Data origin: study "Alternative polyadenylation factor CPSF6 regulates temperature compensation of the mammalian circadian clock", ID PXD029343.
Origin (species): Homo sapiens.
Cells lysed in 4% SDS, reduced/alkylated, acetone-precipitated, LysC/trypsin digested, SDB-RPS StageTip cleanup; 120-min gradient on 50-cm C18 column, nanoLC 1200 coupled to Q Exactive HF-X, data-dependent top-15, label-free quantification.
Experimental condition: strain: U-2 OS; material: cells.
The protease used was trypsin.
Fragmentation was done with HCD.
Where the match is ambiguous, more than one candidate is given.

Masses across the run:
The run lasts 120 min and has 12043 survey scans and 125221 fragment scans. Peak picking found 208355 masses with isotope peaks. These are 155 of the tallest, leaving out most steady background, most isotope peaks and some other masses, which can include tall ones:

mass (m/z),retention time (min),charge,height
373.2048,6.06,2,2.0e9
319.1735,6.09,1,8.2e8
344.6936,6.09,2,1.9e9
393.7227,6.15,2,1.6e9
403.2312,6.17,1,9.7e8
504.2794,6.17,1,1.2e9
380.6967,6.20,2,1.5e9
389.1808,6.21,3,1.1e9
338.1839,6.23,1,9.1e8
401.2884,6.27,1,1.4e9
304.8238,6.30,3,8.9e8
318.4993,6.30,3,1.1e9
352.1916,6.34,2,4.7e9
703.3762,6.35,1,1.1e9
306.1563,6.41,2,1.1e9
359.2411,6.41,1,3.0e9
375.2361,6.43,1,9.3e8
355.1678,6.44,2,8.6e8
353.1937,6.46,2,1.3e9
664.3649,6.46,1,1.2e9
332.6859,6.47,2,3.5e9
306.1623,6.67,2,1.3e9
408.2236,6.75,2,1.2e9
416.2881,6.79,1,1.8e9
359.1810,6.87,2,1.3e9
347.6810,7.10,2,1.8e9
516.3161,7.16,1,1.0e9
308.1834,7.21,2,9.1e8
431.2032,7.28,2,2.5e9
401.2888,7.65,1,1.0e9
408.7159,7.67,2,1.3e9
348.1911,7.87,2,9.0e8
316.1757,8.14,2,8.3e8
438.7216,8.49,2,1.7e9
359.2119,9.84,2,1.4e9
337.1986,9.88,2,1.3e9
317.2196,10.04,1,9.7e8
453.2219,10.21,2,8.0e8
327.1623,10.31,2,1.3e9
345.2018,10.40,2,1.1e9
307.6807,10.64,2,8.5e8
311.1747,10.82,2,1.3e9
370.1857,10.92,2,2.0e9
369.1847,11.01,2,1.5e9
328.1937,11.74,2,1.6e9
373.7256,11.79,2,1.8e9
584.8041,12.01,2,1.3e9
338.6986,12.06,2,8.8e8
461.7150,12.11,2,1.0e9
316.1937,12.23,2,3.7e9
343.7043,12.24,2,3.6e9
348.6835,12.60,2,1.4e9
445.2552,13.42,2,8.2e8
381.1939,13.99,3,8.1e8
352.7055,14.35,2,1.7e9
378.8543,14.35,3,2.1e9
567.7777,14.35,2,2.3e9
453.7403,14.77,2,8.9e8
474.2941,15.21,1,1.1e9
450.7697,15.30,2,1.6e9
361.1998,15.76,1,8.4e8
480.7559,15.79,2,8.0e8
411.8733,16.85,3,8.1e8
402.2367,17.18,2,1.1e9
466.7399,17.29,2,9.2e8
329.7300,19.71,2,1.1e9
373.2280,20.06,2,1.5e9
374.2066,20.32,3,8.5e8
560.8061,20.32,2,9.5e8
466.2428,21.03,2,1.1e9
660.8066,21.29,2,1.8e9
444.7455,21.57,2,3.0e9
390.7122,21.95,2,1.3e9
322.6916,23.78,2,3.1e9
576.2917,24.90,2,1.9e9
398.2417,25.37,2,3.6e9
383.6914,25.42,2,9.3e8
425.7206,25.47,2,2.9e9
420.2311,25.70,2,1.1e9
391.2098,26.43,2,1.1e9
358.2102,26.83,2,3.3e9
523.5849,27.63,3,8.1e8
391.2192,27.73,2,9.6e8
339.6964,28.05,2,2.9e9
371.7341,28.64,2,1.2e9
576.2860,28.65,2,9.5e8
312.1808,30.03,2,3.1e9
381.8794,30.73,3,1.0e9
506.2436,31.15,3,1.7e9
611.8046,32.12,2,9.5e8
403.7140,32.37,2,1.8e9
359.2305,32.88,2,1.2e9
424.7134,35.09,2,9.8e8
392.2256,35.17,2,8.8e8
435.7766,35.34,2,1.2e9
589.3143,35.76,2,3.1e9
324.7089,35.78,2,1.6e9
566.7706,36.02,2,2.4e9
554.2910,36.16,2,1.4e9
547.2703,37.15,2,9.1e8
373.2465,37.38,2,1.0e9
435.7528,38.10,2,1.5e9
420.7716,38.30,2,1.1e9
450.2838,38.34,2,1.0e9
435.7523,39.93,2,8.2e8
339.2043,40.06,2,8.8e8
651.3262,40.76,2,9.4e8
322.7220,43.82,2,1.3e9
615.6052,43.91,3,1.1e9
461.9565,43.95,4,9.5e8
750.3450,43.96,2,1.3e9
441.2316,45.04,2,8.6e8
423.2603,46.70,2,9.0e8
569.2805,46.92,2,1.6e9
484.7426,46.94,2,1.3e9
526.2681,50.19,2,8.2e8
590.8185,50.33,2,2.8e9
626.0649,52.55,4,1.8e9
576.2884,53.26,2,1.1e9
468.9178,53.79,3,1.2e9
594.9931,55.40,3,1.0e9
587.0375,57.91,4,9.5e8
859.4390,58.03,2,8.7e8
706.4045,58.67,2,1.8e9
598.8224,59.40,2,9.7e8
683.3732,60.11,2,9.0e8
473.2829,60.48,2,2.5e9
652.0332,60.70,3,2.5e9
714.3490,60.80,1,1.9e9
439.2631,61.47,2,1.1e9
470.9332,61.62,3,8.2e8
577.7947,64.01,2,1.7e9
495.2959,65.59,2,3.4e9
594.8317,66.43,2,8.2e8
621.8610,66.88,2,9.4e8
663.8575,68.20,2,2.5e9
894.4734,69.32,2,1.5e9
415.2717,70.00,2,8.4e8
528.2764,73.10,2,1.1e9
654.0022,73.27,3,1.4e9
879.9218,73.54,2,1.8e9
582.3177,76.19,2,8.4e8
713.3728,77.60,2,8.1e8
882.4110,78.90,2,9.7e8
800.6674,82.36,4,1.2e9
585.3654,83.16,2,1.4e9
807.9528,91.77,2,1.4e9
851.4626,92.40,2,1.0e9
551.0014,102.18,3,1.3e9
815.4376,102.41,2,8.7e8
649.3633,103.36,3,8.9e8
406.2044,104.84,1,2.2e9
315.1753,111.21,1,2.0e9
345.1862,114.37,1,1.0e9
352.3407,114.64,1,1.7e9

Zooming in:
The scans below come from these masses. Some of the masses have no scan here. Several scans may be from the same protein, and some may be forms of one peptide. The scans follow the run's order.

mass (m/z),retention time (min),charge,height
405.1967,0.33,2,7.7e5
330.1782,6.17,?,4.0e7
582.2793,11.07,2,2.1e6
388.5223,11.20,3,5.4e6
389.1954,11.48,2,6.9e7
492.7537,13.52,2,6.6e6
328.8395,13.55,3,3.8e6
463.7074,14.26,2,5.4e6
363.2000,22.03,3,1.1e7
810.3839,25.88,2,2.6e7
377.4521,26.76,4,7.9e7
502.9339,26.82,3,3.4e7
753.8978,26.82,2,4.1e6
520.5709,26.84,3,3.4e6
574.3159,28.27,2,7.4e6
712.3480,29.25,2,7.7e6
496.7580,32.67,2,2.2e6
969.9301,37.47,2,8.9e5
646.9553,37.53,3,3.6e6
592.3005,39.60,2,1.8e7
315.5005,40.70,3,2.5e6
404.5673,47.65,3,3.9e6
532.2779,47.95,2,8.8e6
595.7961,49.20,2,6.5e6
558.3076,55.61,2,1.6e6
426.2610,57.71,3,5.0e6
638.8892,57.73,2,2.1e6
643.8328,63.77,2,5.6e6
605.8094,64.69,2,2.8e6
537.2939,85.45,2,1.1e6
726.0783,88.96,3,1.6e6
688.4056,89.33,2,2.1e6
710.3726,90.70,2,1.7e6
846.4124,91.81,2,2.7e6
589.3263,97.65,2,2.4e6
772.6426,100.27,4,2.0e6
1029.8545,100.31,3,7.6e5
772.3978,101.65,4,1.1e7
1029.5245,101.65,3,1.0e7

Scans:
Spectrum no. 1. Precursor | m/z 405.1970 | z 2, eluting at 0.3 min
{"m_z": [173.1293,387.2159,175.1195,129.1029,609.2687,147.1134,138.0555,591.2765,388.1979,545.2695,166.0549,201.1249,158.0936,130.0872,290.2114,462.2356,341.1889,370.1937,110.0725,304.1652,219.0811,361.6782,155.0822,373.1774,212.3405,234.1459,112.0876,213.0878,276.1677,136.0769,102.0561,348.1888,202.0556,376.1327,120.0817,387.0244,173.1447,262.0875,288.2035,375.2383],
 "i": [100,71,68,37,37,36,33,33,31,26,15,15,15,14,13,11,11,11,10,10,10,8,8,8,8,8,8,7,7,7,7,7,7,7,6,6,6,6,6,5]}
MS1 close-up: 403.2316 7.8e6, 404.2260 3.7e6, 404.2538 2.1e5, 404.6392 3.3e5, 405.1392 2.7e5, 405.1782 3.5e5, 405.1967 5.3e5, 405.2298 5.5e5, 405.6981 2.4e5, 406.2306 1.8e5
Assignments: {"147.1134": "y1 +K", "234.1459": "y2 +S", "348.1888": "y3 +N", "462.2356": "y4 +N", "609.2687": "y5 +M[+15.9949]", "361.6782": "y6 2+ +L", "201.1249": "b2 +SL", "129.1029": "y1-H2O", "130.0872": "y1-NH3", "545.2695": "y5-CH4SO", "173.1293": "a2", "376.1327": "int(M[+15.9949]NN)"}
Best candidate: SLM[+15.9949]NNSK - 0.99

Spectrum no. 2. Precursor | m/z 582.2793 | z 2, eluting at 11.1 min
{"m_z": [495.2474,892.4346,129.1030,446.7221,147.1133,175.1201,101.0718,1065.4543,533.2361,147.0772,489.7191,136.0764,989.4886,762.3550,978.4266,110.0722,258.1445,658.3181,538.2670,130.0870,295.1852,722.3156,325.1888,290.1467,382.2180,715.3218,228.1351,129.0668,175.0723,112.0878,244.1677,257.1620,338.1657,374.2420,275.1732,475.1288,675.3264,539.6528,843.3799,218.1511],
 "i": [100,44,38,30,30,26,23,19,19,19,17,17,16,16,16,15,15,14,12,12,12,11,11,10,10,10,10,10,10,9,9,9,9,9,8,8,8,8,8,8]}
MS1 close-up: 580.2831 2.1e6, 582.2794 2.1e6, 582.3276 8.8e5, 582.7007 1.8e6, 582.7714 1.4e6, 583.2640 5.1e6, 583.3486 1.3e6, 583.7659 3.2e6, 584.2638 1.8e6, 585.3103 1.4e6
Assignments: {"147.1133": "y1 +K", "275.1732": "y2 +Q", "892.4346": "y7", "446.7221": "y7 2+", "989.4886": "y8 +P", "495.2474": "y8 2+", "175.0723": "b2 +SS", "129.1030": "y1-H2O", "130.0870": "y1-NH3", "257.1620": "y2-H2O", "258.1445": "y2-NH3", "147.0772": "a2", "715.3218": "int(PPGHYY)", "101.0718": "imm Q", "110.0722": "imm H", "136.0764": "imm Y"}
Best candidate: SSPPGHYYQK - 0.90

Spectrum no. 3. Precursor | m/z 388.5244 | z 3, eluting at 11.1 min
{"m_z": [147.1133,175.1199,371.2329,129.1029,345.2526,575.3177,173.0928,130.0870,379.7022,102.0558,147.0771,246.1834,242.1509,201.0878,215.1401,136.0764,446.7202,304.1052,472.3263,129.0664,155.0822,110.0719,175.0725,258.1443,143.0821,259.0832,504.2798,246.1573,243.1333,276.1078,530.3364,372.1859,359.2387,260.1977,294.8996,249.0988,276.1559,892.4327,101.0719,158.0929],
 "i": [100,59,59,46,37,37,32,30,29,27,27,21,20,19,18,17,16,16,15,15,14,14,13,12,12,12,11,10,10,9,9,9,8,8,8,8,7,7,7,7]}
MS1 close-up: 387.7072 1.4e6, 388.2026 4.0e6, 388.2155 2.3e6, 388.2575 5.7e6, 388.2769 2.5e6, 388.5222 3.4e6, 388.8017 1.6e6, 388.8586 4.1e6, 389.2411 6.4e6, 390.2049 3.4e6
Same neutral mass as scan 2, at another charge and at about the same time. The peaks in common include that scan's b2, y1, y7 and y7 2+.
Assignments: {"147.1133": "y1 +K", "892.4327": "y7", "446.7202": "y7 2+", "175.0725": "b2 +SS", "129.1029": "y1-H2O", "130.0870": "y1-NH3", "258.1443": "y2-NH3", "147.0771": "a2", "101.0719": "imm Q", "110.0719": "imm H", "136.0764": "imm Y"}
Best candidate: SSPPGHYYQK - 0.90

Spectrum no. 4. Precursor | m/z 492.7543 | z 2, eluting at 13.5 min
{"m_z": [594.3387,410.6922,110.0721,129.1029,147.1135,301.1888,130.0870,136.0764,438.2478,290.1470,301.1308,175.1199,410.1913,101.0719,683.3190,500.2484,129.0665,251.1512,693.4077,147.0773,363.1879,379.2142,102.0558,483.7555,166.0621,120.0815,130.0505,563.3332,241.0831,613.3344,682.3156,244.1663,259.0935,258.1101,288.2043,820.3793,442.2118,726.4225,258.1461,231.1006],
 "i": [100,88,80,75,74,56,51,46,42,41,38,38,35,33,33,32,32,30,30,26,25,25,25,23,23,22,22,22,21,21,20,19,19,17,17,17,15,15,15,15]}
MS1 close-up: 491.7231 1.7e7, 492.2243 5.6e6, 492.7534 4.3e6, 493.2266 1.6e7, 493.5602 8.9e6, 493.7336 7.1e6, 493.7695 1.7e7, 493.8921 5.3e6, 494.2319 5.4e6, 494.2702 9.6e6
Assignments: {"147.1135": "y1 +K", "363.1879": "y3 +SE", "500.2484": "y4 +H", "613.3344": "y5 +L", "726.4225": "y6 +L", "259.0935": "b2 +EE", "129.1029": "y1-H2O", "130.0870": "y1-NH3", "258.1461": "y2-H2O", "241.0831": "b2-H2O", "820.3793": "b7-H2O", "102.0558": "a1", "231.1006": "a2", "483.7555": "parent-H2O 2+", "110.0721": "imm H"}
Best candidate: EELLHSEK - 0.99

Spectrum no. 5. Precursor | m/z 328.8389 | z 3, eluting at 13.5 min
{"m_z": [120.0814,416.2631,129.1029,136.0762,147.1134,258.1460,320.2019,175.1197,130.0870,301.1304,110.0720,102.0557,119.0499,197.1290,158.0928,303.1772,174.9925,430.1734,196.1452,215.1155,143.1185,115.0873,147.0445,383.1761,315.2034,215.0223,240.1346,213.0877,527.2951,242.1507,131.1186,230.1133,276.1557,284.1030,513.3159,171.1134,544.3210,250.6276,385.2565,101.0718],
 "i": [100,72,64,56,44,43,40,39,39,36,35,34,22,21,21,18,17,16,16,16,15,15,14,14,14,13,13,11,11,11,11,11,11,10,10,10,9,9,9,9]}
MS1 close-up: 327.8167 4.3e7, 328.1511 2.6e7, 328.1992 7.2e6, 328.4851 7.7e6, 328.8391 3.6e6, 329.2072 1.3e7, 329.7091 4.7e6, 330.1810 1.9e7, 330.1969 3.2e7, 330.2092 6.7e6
Assignments: {"147.1134": "y1 +K", "276.1557": "y2 +E", "250.6276": "y4 2+ +HS", "129.1029": "y1-H2O", "130.0870": "y1-NH3", "258.1460": "y2-H2O", "102.0557": "a1", "110.0720": "imm H"}
Best candidate: EELLHSEK - 0.90

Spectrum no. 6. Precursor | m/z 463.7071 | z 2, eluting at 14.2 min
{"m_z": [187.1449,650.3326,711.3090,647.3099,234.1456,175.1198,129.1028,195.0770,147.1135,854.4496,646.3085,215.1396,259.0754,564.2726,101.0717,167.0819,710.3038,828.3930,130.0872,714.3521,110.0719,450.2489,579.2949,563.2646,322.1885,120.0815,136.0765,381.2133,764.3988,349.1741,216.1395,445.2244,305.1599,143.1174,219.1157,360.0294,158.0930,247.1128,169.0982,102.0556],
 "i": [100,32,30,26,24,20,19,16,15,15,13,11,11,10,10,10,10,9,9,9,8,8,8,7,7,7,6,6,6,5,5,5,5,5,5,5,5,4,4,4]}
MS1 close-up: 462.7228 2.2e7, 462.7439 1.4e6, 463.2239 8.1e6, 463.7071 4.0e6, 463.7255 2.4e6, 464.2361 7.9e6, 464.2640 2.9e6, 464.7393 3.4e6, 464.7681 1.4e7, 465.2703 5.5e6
Assignments: {"175.1198": "y1 +R", "322.1885": "y2 +F", "450.2489": "y3 +Q", "579.2949": "y4 +E", "650.3326": "y5 +A", "158.0930": "y1-NH3", "305.1599": "y2-NH3", "259.0754": "b2-H2O", "102.0556": "a1", "101.0717": "imm Q", "120.0815": "imm F"}
Best candidate: EM[+15.9949]AEQFR - 0.99

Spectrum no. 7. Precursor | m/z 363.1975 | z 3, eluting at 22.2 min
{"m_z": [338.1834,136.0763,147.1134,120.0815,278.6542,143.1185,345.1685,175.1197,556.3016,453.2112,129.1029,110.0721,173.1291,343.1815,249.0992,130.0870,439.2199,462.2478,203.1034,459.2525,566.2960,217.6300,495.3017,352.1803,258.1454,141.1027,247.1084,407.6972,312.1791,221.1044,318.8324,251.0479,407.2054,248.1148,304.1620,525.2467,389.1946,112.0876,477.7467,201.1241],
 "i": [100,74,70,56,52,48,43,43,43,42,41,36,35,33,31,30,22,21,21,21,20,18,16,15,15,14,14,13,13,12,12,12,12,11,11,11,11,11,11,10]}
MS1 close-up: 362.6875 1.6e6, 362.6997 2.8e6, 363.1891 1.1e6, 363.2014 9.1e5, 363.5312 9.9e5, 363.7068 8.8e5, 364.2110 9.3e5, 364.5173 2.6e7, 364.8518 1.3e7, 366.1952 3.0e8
Assignments: -
Best candidate: none found

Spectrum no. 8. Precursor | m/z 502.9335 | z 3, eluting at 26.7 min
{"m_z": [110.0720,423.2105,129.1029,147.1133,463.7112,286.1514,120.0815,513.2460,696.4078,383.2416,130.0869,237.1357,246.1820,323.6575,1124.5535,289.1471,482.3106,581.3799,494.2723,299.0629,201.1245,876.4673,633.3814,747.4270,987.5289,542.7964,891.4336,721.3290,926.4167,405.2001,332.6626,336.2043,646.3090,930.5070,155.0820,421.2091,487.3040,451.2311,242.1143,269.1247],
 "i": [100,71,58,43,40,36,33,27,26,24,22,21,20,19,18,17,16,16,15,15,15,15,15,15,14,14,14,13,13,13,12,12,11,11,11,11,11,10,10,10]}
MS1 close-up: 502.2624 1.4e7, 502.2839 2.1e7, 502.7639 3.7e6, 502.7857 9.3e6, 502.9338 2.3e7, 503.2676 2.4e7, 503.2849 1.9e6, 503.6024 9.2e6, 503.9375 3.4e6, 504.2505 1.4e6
Assignments: {"147.1133": "y1 +K", "246.1820": "y2 +V", "383.2416": "y3 +H", "482.3106": "y4 +V", "581.3799": "y5 +V", "696.4078": "y6 +D", "930.5070": "y8 +SF", "987.5289": "y9 +G", "494.2723": "y9 2+", "542.7964": "y10 2+ +P", "286.1514": "b2 +ER", "423.2105": "b3 +H", "289.1471": "b5 2+ +PG", "332.6626": "b6 2+ +S", "926.4167": "b8 +FD", "463.7112": "b8 2+", "513.2460": "b9 2+ +V", "1124.5535": "b10 +V", "129.1029": "y1-H2O", "130.0869": "y1-NH3", "269.1247": "b2-NH3", "405.2001": "b3-H2O", "646.3090": "b6-H2O", "323.6575": "b6-H2O 2+", "155.0820": "int(PG)", "237.1357": "int(VH)", "242.1143": "int(PGS)", "336.2043": "int(VVH)", "451.2311": "int(DVVH)", "110.0720": "imm H", "120.0815": "imm F"}
Best candidate: ERHPGSFDVVHVK - 0.99

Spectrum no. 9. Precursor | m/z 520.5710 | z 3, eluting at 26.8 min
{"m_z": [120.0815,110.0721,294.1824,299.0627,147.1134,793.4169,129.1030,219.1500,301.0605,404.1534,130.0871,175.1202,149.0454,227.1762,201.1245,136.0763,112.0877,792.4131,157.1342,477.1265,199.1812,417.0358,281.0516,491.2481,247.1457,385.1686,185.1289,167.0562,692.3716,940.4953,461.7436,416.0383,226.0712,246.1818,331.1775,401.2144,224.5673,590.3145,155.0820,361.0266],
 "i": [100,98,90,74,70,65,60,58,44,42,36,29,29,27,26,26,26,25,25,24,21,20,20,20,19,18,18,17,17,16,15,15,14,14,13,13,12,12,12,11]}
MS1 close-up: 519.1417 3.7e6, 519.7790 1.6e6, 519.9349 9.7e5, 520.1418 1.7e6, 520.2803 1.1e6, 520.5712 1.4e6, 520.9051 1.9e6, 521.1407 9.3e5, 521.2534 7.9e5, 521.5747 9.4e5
Assignments: -
Best candidate: no peptide assigned

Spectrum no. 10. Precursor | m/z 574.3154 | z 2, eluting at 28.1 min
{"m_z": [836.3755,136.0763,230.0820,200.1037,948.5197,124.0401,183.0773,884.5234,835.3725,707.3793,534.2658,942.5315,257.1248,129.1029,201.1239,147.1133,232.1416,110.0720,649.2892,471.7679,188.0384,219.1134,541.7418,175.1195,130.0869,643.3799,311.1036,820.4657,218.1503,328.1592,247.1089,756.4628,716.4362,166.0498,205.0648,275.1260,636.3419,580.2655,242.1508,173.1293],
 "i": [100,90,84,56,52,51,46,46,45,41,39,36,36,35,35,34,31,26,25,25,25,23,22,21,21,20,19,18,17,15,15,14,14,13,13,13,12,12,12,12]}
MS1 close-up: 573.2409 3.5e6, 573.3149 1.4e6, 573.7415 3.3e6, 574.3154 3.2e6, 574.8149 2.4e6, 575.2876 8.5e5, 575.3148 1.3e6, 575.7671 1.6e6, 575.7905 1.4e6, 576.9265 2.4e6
Assignments: {"147.1133": "y1 +K", "218.1503": "y2 +A", "636.3419": "y6", "707.3793": "y7 +A", "820.4657": "y8 +I", "948.5197": "y10 +GA", "200.1037": "b2 +AQ", "257.1248": "b3 +G", "328.1592": "b4 +A", "129.1029": "y1-H2O", "130.0869": "y1-NH3", "201.1239": "y2-NH3", "643.3799": "y7-CH4SO", "756.4628": "y8-CH4SO", "884.5234": "y10-CH4SO", "183.0773": "b2-NH3", "242.1508": "int(GAI)"}
Best candidate: AQGAIAM[+15.9949]ASIAK - 0.99

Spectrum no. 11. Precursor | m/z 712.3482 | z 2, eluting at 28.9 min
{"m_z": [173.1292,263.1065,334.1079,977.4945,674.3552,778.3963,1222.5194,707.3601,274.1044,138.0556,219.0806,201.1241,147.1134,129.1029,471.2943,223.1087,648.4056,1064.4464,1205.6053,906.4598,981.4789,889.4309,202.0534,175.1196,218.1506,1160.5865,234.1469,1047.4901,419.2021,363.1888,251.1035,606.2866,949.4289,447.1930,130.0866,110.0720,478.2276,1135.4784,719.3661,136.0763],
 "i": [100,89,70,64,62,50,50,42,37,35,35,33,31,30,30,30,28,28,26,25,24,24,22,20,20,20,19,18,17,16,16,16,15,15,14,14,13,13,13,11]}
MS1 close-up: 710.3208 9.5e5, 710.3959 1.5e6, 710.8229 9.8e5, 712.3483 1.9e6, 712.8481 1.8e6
Assignments: {"147.1134": "y1 +K", "234.1469": "y2 +S", "363.1888": "y3 +E", "707.3601": "y7", "778.3963": "y8 +A", "906.4598": "y9 +Q", "977.4945": "y10 +A", "1205.6053": "y12 +DL", "219.0806": "b2 +AM[+15.9949]", "334.1079": "b3 +D", "447.1930": "b4 +L", "129.1029": "y1-H2O", "130.0866": "y1-NH3", "889.4309": "y9-NH3"}
Best candidate: AM[+15.9949]DLAQAGSTVESK - 0.99

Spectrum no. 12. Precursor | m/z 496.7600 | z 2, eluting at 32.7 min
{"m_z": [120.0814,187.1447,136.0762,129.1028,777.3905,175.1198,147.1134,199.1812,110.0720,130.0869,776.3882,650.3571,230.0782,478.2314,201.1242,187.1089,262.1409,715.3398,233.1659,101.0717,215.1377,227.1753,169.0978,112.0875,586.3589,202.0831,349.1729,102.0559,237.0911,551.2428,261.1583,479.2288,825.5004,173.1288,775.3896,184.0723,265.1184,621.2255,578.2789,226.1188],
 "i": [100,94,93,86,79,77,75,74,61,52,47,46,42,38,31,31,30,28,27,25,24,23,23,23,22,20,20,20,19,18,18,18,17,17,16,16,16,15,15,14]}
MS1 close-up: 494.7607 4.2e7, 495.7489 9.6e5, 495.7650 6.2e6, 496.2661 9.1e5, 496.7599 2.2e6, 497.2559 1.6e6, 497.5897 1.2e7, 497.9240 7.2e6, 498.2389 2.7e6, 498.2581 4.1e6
Assignments: {"147.1134": "y1 +K", "650.3571": "y6", "230.0782": "b2 +ND", "129.1028": "y1-H2O", "130.0869": "y1-NH3", "586.3589": "y6-CH4SO", "202.0831": "a2"}
Best candidate: NDIAM[+15.9949]AITK - 0.90

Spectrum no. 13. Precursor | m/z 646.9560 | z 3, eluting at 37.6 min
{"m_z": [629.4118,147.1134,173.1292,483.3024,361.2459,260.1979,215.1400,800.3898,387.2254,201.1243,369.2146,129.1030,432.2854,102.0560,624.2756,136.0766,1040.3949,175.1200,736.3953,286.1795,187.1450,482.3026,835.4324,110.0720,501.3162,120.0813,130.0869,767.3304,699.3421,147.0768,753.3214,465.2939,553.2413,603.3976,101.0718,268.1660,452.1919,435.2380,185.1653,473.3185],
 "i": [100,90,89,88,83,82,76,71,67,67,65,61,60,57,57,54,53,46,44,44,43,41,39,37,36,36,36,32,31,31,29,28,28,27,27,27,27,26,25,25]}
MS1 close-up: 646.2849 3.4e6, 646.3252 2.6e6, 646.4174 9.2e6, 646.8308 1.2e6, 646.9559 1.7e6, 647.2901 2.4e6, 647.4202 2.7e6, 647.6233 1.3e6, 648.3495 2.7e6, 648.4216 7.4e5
Assignments: {"147.1134": "y1 +K", "699.3421": "y5", "800.3898": "y6 +T", "452.1919": "b4", "553.2413": "b5 +T", "624.2756": "b6 +A", "753.3214": "b7 +E", "1040.3949": "b10 +GDD", "129.1030": "y1-H2O", "130.0869": "y1-NH3", "736.3953": "y6-CH4SO", "101.0718": "imm Q", "102.0560": "imm E", "110.0720": "imm H", "136.0766": "imm Y"}
Best candidate: HAQDTAEGDDVTYM[+15.9949]LEK - 0.98

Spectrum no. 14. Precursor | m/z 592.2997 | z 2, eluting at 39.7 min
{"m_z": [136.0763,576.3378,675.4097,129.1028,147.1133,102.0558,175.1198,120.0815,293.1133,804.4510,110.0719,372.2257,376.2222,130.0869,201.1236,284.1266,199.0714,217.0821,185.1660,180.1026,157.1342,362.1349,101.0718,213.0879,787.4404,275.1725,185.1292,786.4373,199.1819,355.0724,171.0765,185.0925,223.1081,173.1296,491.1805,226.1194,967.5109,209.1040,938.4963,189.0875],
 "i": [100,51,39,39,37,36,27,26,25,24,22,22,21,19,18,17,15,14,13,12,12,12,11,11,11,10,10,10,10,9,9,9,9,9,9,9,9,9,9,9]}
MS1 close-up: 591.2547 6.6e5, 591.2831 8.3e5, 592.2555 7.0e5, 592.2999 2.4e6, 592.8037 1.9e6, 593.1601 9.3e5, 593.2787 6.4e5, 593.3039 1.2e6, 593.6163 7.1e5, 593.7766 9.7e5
Assignments: {"147.1133": "y1 +K", "275.1725": "y2 +Q", "376.2222": "y3 +T", "576.3378": "y5 +SL", "675.4097": "y6 +V", "804.4510": "y7 +E", "967.5109": "y8 +Y", "217.0821": "b2 +ES", "129.1028": "y1-H2O", "130.0869": "y1-NH3", "786.4373": "y7-H2O", "199.0714": "b2-H2O", "362.1349": "b3-H2O", "491.1805": "b4-H2O", "102.0558": "a1", "189.0875": "a2", "173.1296": "int(SL-CO)", "201.1236": "int(SL)", "293.1133": "int(YE)", "101.0718": "imm Q", "136.0763": "imm Y"}
Best candidate: ESYEVSLTQK - 0.99

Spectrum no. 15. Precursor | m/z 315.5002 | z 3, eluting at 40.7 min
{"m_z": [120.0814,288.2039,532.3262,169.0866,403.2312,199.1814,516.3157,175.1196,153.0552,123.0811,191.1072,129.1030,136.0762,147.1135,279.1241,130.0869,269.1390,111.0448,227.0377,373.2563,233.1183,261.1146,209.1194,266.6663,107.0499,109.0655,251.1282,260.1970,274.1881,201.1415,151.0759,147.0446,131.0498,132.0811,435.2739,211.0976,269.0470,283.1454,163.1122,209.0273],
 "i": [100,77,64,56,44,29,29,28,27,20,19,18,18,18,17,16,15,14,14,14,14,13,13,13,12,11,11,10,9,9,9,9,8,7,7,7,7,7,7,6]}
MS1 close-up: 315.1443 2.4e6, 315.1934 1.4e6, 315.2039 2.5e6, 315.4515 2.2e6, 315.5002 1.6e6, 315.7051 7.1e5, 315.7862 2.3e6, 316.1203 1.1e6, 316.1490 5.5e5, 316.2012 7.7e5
Assignments: {"147.1135": "y1 +K", "260.1970": "y2 +L", "129.1030": "y1-H2O", "130.0869": "y1-NH3", "120.0814": "imm F"}
Best candidate: DAHVDFLK - 0.90

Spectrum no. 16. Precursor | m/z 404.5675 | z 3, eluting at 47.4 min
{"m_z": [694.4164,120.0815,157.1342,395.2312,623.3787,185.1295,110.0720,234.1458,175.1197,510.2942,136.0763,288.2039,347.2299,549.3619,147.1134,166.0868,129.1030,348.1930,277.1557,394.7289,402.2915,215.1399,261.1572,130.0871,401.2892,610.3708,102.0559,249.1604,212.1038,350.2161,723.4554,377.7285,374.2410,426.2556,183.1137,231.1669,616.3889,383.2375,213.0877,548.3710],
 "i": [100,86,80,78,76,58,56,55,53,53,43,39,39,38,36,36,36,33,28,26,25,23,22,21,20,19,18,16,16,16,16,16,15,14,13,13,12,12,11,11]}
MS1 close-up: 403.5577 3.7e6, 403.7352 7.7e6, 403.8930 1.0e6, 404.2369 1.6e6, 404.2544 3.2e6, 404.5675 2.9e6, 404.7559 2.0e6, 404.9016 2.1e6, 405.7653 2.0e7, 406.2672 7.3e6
Assignments: {"147.1134": "y1 +K", "261.1572": "y2 +N", "374.2410": "y3 +L", "610.3708": "y5 +VH", "723.4554": "y6 +L", "129.1030": "y1-H2O", "130.0871": "y1-NH3", "183.1137": "b2-CH4SO", "383.2375": "parent-CH4SO 3+", "102.0559": "imm E", "110.0720": "imm H"}
Best candidate: VM[+15.9949]ELLVHLNK - 0.90

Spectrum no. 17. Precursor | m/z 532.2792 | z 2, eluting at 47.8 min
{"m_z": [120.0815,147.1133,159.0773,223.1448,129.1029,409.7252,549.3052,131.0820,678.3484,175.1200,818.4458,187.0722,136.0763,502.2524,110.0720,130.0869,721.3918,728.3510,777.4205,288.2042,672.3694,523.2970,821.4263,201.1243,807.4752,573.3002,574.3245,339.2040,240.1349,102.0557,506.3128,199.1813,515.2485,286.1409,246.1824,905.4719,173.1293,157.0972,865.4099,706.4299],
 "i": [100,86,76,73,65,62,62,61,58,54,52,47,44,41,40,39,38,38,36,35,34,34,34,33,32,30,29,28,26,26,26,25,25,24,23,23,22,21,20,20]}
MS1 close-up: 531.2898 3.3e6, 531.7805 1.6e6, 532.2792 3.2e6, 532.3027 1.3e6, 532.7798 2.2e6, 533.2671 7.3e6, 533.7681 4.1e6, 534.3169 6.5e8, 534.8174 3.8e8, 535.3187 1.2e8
Assignments: {"147.1133": "y1 +K", "574.3245": "y5", "721.3918": "y6 +F", "818.4458": "y7 +P", "409.7252": "y7 2+", "905.4719": "y8 +S", "159.0773": "b2 +SA", "129.1029": "y1-H2O", "130.0869": "y1-NH3", "131.0820": "a2", "102.0557": "imm E", "120.0815": "imm F"}
Best candidate: SASPFNLAEK - 0.99

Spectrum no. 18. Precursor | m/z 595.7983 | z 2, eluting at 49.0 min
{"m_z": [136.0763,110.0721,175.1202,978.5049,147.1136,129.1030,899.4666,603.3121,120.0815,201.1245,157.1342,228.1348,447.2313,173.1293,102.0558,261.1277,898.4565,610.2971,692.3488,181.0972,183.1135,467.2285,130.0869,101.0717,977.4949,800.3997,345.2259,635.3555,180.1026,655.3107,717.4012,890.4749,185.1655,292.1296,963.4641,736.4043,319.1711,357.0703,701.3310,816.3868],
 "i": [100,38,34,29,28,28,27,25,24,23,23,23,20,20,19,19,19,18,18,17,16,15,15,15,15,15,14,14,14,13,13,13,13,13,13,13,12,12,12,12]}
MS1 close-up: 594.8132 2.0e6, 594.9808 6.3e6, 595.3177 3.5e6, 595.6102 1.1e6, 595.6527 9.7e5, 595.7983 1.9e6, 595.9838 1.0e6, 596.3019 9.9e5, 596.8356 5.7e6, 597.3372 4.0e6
Assignments: {"175.1202": "y1 +R", "800.3997": "y6", "963.4641": "y7 +Y", "228.1348": "b2 +IN", "655.3107": "b5 +YTY", "635.3555": "y5-CH4SO", "736.4043": "y6-CH4SO", "899.4666": "y7-CH4SO", "136.0763": "imm Y"}
Best candidate: INYTYM[+15.9949]LTR - 0.99
Probable co-eluting peptide: LHNQQALSSSIEEGLR/3 at m/z 594.65, with y3 345.2259, y5 603.3121, b6 692.3488, y9 977.4949

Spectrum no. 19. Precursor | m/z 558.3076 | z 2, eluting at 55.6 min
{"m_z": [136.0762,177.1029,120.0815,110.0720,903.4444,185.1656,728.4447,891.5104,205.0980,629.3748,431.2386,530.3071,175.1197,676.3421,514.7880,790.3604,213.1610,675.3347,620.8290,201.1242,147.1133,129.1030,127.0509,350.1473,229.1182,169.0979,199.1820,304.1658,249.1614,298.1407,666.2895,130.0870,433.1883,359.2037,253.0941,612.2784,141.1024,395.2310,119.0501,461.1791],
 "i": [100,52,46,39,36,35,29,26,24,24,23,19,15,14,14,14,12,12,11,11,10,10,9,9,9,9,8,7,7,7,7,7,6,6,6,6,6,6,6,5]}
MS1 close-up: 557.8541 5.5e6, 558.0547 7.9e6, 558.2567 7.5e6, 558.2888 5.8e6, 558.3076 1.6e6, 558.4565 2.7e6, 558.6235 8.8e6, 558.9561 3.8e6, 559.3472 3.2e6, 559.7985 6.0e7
Assignments: {"175.1197": "y1 +R", "304.1658": "y2 +E", "675.3347": "y5 +LEE", "790.3604": "y6 +D", "903.4444": "y7 +L", "213.1610": "b2 +VI", "185.1656": "a2"}
Best candidate: VILDLEEER - 0.90
Probable co-eluting peptide: GFVEPDHYVVVGAQR/3 at m/z 558.29, with b2 205.0980, y4 431.2386, y5 530.3071, y6 629.3748, y7 728.4447, y8 891.5104

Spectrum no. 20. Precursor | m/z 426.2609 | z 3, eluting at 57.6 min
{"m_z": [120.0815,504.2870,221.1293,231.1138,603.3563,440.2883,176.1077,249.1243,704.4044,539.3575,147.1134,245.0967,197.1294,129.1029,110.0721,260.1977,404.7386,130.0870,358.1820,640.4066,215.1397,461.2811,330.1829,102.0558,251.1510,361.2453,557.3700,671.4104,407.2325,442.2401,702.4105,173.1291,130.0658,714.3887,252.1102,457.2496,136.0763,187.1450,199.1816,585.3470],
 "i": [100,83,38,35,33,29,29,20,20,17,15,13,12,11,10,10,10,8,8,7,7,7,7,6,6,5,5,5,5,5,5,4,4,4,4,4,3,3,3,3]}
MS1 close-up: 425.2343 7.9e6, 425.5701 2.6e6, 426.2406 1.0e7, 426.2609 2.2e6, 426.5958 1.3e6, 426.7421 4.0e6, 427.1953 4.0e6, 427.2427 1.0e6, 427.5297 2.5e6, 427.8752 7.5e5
Assignments: {"147.1134": "y1 +K", "260.1977": "y2 +L", "361.2453": "y3 +T", "557.3700": "y5 +PV", "671.4104": "y6 +N", "404.7386": "y7 2+ +H", "461.2811": "y8 2+ +L", "129.1029": "y1-H2O", "130.0870": "y1-NH3", "539.3575": "y5-H2O", "102.0558": "a1", "215.1397": "a2", "110.0721": "imm H"}
Best candidate: ELILHNPVTLK - 0.99
Probable co-eluting peptide: FTVPM[+15.9949]LK/2 at m/z 426.24, with b2 249.1243, y3 407.2325, y4 504.2870, y5 603.3563, y6 704.4044

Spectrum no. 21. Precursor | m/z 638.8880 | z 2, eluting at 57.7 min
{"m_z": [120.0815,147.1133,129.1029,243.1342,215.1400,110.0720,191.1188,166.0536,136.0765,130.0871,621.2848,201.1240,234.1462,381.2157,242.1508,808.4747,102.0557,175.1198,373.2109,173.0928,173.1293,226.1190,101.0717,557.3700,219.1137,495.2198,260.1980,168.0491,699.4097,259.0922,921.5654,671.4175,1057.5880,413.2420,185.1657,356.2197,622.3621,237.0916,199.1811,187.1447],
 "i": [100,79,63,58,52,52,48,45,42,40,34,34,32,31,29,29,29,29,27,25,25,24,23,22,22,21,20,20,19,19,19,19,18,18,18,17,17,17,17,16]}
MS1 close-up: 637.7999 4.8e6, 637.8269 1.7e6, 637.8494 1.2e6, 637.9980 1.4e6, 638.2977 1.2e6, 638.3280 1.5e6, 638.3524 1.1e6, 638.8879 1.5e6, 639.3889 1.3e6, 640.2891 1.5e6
The same neutral mass as scan 20, at another charge and at about the same time. The peaks in common include that scan's y1, y2, y5 and y6.
Assignments: {"147.1133": "y1 +K", "260.1980": "y2 +L", "557.3700": "y5 +PVT", "671.4175": "y6 +N", "808.4747": "y7 +H", "921.5654": "y8 +L", "243.1342": "b2 +EL", "356.2197": "b3 +I", "129.1029": "y1-H2O", "130.0871": "y1-NH3", "102.0557": "a1", "215.1400": "a2", "110.0720": "imm H"}
Best candidate: ELILHNPVTLK - 0.99

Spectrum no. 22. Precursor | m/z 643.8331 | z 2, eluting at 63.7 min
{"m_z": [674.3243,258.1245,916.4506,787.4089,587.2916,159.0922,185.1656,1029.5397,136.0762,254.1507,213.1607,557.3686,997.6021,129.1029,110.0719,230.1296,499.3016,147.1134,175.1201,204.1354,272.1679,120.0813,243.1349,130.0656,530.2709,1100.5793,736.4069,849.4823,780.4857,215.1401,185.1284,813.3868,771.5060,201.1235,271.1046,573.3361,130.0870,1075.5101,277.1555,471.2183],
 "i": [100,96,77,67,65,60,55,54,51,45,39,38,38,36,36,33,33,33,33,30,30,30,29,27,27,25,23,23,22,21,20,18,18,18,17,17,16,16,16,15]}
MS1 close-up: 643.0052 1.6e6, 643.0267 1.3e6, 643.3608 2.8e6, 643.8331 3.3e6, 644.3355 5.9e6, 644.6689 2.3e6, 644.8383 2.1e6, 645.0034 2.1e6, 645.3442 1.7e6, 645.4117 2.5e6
Assignments: {"175.1201": "y1 +R", "530.2709": "y6", "587.2916": "y7 +G", "674.3243": "y8 +S", "787.4089": "y9 +L", "916.4506": "y10 +E", "1029.5397": "y11 +I", "1100.5793": "y12 +A", "258.1245": "b2 +WA", "230.1296": "a2", "185.1284": "int(AI)", "201.1235": "int(LS)", "215.1401": "int(IE-CO)", "243.1349": "int(IE)", "159.0922": "imm W"}
Best candidate: WAIELSGPGGGSR - 0.99

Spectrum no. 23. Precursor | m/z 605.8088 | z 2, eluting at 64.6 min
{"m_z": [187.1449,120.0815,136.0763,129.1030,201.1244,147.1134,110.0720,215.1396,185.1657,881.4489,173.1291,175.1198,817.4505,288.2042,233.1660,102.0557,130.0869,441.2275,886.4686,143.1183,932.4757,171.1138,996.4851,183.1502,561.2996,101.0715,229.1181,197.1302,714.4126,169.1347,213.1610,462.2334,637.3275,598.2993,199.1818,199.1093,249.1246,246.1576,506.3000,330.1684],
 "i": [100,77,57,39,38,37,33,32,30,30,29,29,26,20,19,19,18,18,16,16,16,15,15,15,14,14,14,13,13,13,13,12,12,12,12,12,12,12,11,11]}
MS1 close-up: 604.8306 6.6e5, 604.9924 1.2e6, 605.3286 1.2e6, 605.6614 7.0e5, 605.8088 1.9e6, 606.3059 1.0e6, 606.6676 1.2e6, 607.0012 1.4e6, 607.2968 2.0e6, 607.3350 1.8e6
Assignments: {"175.1198": "y1 +R", "246.1576": "y2 +A", "462.2334": "y4 +SE", "561.2996": "y5 +V", "886.4686": "y8-CH4SO", "233.1660": "a2", "102.0557": "imm E", "120.0815": "imm F"}
Best candidate: LFEM[+15.9949]LVSEAR - 0.75

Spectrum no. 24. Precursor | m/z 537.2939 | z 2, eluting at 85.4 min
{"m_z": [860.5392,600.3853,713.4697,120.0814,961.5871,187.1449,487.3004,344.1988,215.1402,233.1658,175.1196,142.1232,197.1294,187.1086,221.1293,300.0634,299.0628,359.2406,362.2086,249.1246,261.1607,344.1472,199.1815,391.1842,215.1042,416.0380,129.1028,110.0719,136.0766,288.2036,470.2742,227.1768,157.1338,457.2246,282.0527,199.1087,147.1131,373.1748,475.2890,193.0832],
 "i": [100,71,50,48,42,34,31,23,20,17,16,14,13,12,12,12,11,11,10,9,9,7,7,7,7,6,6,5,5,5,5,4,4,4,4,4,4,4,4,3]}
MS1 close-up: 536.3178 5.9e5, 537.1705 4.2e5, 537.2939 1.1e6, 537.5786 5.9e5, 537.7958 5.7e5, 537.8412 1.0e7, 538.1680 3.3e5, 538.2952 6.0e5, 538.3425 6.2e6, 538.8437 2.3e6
Assignments: {"193.0832": "y2 +SS", "391.1842": "y4 +PT", "215.1042": "b2 +DV", "344.1472": "b3 +E", "373.1748": "y4-H2O", "187.1086": "a2"}
Best candidate: DVELLLPTSS - 0.90
Probable co-eluting peptide: ITFLLQAIR/2 at m/z 537.84, with y1 175.1196, b2 215.1402, y2 288.2036, y3 359.2406, b3 362.2086, y4 487.3004, y5 600.3853, y6 713.4697, y7 860.5392, y8 961.5871

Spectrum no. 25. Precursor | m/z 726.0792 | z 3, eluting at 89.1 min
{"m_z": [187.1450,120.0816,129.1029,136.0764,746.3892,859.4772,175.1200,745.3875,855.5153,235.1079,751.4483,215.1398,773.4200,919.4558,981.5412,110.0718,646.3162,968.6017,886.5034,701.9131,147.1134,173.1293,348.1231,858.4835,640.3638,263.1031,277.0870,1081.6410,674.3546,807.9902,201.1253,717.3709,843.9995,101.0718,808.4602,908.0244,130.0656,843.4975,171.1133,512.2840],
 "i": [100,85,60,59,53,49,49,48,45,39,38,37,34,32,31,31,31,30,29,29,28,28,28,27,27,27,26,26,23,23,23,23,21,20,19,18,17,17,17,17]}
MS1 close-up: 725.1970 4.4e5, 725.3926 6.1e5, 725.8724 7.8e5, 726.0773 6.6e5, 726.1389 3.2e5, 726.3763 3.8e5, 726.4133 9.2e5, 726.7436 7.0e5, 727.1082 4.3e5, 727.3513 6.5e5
Assignments: {"175.1200": "y1 +R", "855.5153": "y7", "968.6017": "y8 +I", "701.9131": "y12 2+", "751.4483": "y13 2+ +V", "807.9902": "y14 2+ +L", "843.4975": "y15 2+ +A", "908.0244": "y16 2+ +E", "981.5412": "y17 2+ +M[+15.9949]", "215.1398": "b2 +TL", "187.1450": "a2", "348.1231": "int(M[+15.9949]EA)", "101.0718": "imm Q", "136.0764": "imm Y", "843.9995": "y15 2+ iso1"}
Best candidate: TLM[+15.9949]EALVASYLIKPEVQVR - 0.99

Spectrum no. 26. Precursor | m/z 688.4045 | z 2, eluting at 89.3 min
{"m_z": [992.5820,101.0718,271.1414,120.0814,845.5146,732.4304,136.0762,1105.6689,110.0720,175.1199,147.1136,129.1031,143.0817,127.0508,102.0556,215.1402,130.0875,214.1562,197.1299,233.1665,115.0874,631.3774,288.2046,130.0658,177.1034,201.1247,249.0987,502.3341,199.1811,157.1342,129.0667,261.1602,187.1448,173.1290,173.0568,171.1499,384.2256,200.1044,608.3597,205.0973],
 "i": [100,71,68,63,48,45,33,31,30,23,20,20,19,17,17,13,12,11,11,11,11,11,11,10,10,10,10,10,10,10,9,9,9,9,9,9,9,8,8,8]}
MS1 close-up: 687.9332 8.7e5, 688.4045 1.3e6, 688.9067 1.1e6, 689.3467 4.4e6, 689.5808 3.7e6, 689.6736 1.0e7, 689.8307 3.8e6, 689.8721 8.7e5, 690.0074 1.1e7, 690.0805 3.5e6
Assignments: {"175.1199": "y1 +R", "288.2046": "y2 +L", "502.3341": "y4 +LT", "631.3774": "y5 +E", "732.4304": "y6 +T", "845.5146": "y7 +I", "992.5820": "y8 +F", "1105.6689": "y9 +I", "143.0817": "b2 +AA", "271.1414": "b3 +Q", "384.2256": "b4 +I", "608.3597": "y10-H2O 2+", "115.0874": "a2", "187.1448": "int(IT-CO)", "197.1299": "int(IT-H2O)", "200.1044": "int(AQ)", "215.1402": "int(IT)", "233.1665": "int(IF-CO)", "261.1602": "int(IF)", "101.0718": "imm Q", "102.0556": "imm E", "120.0814": "imm F"}
Best candidate: AAQIFITELTLR - 0.99

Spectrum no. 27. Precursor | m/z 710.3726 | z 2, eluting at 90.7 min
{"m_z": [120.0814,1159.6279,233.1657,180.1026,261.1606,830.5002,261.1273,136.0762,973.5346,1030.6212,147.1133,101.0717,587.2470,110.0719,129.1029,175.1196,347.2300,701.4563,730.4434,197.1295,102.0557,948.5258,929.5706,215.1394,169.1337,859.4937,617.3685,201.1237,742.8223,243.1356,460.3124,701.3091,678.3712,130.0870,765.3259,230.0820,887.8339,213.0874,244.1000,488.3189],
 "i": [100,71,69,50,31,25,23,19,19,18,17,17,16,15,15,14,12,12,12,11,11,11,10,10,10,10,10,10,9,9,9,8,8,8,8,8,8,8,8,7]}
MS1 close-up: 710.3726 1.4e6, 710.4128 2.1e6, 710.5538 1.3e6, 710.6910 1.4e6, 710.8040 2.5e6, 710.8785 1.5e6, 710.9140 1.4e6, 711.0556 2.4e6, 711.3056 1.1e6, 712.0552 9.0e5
Assignments: {"175.1196": "y1 +R", "488.3189": "y4 +TLV", "617.3685": "y5 +E", "730.4434": "y6 +L", "859.4937": "y7 +E", "973.5346": "y8 +N", "1159.6279": "y9 +W", "261.1273": "b2 +IM[+15.9949]", "197.1295": "b2-CH4SO", "678.3712": "parent-CH4SO 2+", "102.0557": "imm E"}
Best candidate: IM[+15.9949]WNELETLVR - 0.99

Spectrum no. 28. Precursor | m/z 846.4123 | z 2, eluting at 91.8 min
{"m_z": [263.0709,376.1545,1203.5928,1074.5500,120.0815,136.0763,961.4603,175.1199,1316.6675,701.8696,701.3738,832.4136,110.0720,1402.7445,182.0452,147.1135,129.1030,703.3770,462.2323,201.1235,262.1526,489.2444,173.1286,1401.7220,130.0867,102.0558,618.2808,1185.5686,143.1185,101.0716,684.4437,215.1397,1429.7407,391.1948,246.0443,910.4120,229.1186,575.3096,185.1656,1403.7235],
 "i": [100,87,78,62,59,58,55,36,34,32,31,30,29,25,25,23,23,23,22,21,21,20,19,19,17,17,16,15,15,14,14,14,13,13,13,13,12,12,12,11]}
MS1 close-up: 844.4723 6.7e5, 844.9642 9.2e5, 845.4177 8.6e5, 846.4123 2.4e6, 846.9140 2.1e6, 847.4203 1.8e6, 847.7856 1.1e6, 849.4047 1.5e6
Assignments: {"175.1199": "y1 +R", "262.1526": "y2 +S", "391.1948": "y3 +E", "462.2323": "y4 +A", "575.3096": "y5 +L", "703.3770": "y6 +Q", "832.4136": "y7 +E", "961.4603": "y8 +E", "1074.5500": "y9 +L", "1203.5928": "y10 +E", "1316.6675": "y11 +L", "1429.7407": "y12 +L", "263.0709": "b2 +DM[+15.9949]", "376.1545": "b3 +L", "489.2444": "b4 +L", "618.2808": "b5 +E", "1185.5686": "y10-H2O", "101.0716": "imm Q", "102.0558": "imm E"}
Best candidate: DM[+15.9949]LLELEEQLAESR - 0.99

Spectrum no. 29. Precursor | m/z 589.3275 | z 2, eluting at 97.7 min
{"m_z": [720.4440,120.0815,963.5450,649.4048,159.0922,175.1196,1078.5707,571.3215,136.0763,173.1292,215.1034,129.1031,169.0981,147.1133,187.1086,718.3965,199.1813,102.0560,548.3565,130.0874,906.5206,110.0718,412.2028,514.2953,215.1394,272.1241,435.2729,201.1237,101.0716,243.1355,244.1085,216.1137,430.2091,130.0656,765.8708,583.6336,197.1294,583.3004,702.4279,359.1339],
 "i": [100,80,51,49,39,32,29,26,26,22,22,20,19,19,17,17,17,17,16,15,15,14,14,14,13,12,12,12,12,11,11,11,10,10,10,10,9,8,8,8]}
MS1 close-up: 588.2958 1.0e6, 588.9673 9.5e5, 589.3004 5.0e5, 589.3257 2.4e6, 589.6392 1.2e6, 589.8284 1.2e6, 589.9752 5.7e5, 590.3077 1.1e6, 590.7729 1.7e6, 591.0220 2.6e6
Assignments: {"175.1196": "y1 +R", "435.2729": "y3 +FL", "963.5450": "y7", "1078.5707": "y8 +D", "215.1034": "b2 +VD", "187.1086": "a2", "102.0560": "imm E", "120.0815": "imm F"}
Best candidate: VDRESRFLR - 0.95

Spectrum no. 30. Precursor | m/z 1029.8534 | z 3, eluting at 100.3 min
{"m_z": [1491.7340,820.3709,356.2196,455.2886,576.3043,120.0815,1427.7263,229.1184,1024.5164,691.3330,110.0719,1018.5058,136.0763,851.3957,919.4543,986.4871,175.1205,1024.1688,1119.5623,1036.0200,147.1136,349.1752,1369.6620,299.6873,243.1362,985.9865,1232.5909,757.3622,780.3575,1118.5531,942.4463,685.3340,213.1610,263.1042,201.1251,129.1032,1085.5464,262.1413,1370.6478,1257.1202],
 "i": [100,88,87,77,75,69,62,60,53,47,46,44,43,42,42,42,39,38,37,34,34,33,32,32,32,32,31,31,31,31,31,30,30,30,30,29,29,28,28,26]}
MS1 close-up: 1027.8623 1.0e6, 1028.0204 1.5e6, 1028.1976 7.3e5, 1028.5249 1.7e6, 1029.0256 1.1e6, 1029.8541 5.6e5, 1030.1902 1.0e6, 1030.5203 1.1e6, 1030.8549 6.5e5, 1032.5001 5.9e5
Assignments: {"147.1136": "y1 +K", "262.1413": "y2 +D", "349.1752": "y3 +S", "576.3043": "y5 +NL", "691.3330": "y6 +N[+0.9840]", "820.3709": "y7 +E", "919.4543": "y8 +V", "1018.5058": "y9 +V", "1232.5909": "y11 +DV", "1369.6620": "y12 +H", "685.3340": "y12 2+", "229.1184": "b2 +DL", "780.3575": "b7", "851.3957": "b8 +A", "985.9865": "b18 2+", "129.1032": "y1-H2O", "1024.5164": "y18-NH3 2+", "201.1251": "a2", "1024.1688": "parent-NH3 3+", "213.1610": "int(LV)", "110.0719": "imm H", "986.4871": "b18 2+ iso1"}
Best candidate: DLIDEGHAATQLVNQLHDVVVEN[+0.9840]NLSDK - 0.90; alternatively DLIDEGHAATQLVNQLHDVVVENN[+0.9840]LSDK - 0.05

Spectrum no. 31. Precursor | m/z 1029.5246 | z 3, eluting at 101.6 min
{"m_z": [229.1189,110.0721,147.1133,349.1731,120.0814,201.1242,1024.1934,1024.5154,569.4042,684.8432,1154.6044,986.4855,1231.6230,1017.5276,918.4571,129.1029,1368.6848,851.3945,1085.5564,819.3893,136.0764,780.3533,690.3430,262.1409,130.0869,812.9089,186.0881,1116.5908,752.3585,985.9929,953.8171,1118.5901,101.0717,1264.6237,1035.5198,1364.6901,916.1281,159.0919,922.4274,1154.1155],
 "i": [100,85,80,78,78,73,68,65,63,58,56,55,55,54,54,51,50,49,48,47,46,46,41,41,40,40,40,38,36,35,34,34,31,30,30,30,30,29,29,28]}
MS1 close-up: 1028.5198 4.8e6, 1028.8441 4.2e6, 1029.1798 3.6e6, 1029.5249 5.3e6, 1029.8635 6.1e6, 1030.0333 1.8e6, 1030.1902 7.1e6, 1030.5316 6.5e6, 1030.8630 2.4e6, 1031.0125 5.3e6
Relative to scan 30, this peptide measures about 0.99 Da lighter. Shared peaks include scan 30's b2, b7, b8, b18 2+, y1, y2 and y3. Moved by the same mass: scan 30's y6 to 690.3430, y7 to 819.3893, y8 to 918.4571, y9 to 1017.5276, y11 to 1231.6230.
Assignments: {"147.1133": "y1 +K", "262.1409": "y2 +D", "349.1731": "y3 +S", "690.3430": "y6 +NNL", "819.3893": "y7 +E", "918.4571": "y8 +V", "1017.5276": "y9 +V", "1116.5908": "y10 +V", "1231.6230": "y11 +D", "1368.6848": "y12 +H", "684.8432": "y12 2+", "1118.5901": "y20 2+", "1154.1155": "y21 2+ +A", "229.1189": "b2 +DL", "780.3533": "b7", "851.3945": "b8 +A", "922.4274": "b9 +A", "1264.6237": "b12 +TQL", "985.9929": "b18 2+", "1035.5198": "b19 2+ +V", "129.1029": "y1-H2O", "130.0869": "y1-NH3", "201.1242": "a2", "752.3585": "a7", "101.0717": "imm Q", "110.0721": "imm H"}
Best candidate: DLIDEGHAATQLVNQLHDVVVENNLSDK - 0.99

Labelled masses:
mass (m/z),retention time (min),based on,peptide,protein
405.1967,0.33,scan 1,SLM[+15.9949]NNSK,ECPAS
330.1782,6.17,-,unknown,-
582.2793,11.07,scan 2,SSPPGHYYQK,OCIAD1
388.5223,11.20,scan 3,SSPPGHYYQK,OCIAD1
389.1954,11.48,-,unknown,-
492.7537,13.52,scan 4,EELLHSEK,DDX56
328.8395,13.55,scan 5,EELLHSEK,DDX56
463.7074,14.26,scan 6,EM[+15.9949]AEQFR,FAF1
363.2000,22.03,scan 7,unknown,-
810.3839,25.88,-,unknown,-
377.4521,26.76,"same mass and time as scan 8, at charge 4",ERHPGSFDVVHVK,RPS4X (or a close relative)
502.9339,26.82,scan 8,ERHPGSFDVVHVK,RPS4X (or a close relative)
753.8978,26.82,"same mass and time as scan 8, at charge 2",ERHPGSFDVVHVK,RPS4X (or a close relative)
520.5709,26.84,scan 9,unknown,-
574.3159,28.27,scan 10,AQGAIAM[+15.9949]ASIAK,ECPAS
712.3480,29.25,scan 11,AM[+15.9949]DLAQAGSTVESK,RRP12
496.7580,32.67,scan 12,NDIAM[+15.9949]AITK,NFYC
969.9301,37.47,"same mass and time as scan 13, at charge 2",HAQDTAEGDDVTYM[+15.9949]LEK,CTTNBP2NL
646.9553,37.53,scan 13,HAQDTAEGDDVTYM[+15.9949]LEK,CTTNBP2NL
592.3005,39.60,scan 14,ESYEVSLTQK,OCIAD1
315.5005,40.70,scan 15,DAHVDFLK,INTS13
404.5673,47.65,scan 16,VM[+15.9949]ELLVHLNK,ECPAS
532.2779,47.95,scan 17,SASPFNLAEK,ECPAS
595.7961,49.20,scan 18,INYTYM[+15.9949]LTR,NKRF
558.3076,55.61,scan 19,VILDLEEER,CTTNBP2NL
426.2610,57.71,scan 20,ELILHNPVTLK,DDX56
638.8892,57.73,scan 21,ELILHNPVTLK,DDX56
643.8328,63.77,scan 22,WAIELSGPGGGSR,EMC4
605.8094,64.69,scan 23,LFEM[+15.9949]LVSEAR (uncertain),"FHIP1B, if the peptide is right"
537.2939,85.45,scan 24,DVELLLPTSS,CTTNBP2NL
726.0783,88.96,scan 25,TLM[+15.9949]EALVASYLIKPEVQVR,ECPAS
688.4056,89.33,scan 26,AAQIFITELTLR,NFYC
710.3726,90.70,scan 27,IM[+15.9949]WNELETLVR,INTS13
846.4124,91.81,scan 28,DM[+15.9949]LLELEEQLAESR,LRRFIP1
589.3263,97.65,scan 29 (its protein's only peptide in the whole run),VDRESRFLR,WSB2 (rests on one peptide)
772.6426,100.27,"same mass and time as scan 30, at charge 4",DLIDEGHAATQLVNQLHDVVVEN[+0.9840]NLSDK (site uncertain),RFC4
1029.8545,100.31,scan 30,DLIDEGHAATQLVNQLHDVVVEN[+0.9840]NLSDK (site uncertain),RFC4
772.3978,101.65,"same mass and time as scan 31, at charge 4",DLIDEGHAATQLVNQLHDVVVENNLSDK,RFC4
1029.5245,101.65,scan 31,DLIDEGHAATQLVNQLHDVVVENNLSDK,RFC4

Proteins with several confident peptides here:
- Scans 1, 10, 16, 17 and 25: 5 peptides of Proteasome adapter and scaffold protein ECM29 (ECPAS, Q5VYK3). These scans cover residues 58-67, 157-166, 479-497, 700-706 and 1545-1556 of its 1845 residues.
- Scans 2, 3 and 14: 2 peptides of OCIA domain-containing protein 1 (OCIAD1, Q9NX40). These scans cover residues 122-131 and 208-217 of its 245 residues.
- Scans 4, 5, 20 and 21: 2 peptides of Probable ATP-dependent RNA helicase DDX56 (DDX56, Q9NY93). These scans cover residues 209-219 and 452-459 of its 547 residues.
- Scans 12 and 26: 2 peptides of Nuclear transcription factor Y subunit gamma (NFYC, Q13952). These scans cover residues 72-83 and 99-107 of its 458 residues.
- Scans 13, 19 and 24: 3 peptides of CTTNBP2 N-terminal-like protein (CTTNBP2NL, Q9P2B4). These scans cover residues 111-119, 122-138 and 630-639 of its 639 residues.
- Scans 15 and 27: 2 peptides of Integrator complex subunit 13 (INTS13, Q9NVM9). These scans cover residues 288-295 and 531-541 of its 706 residues.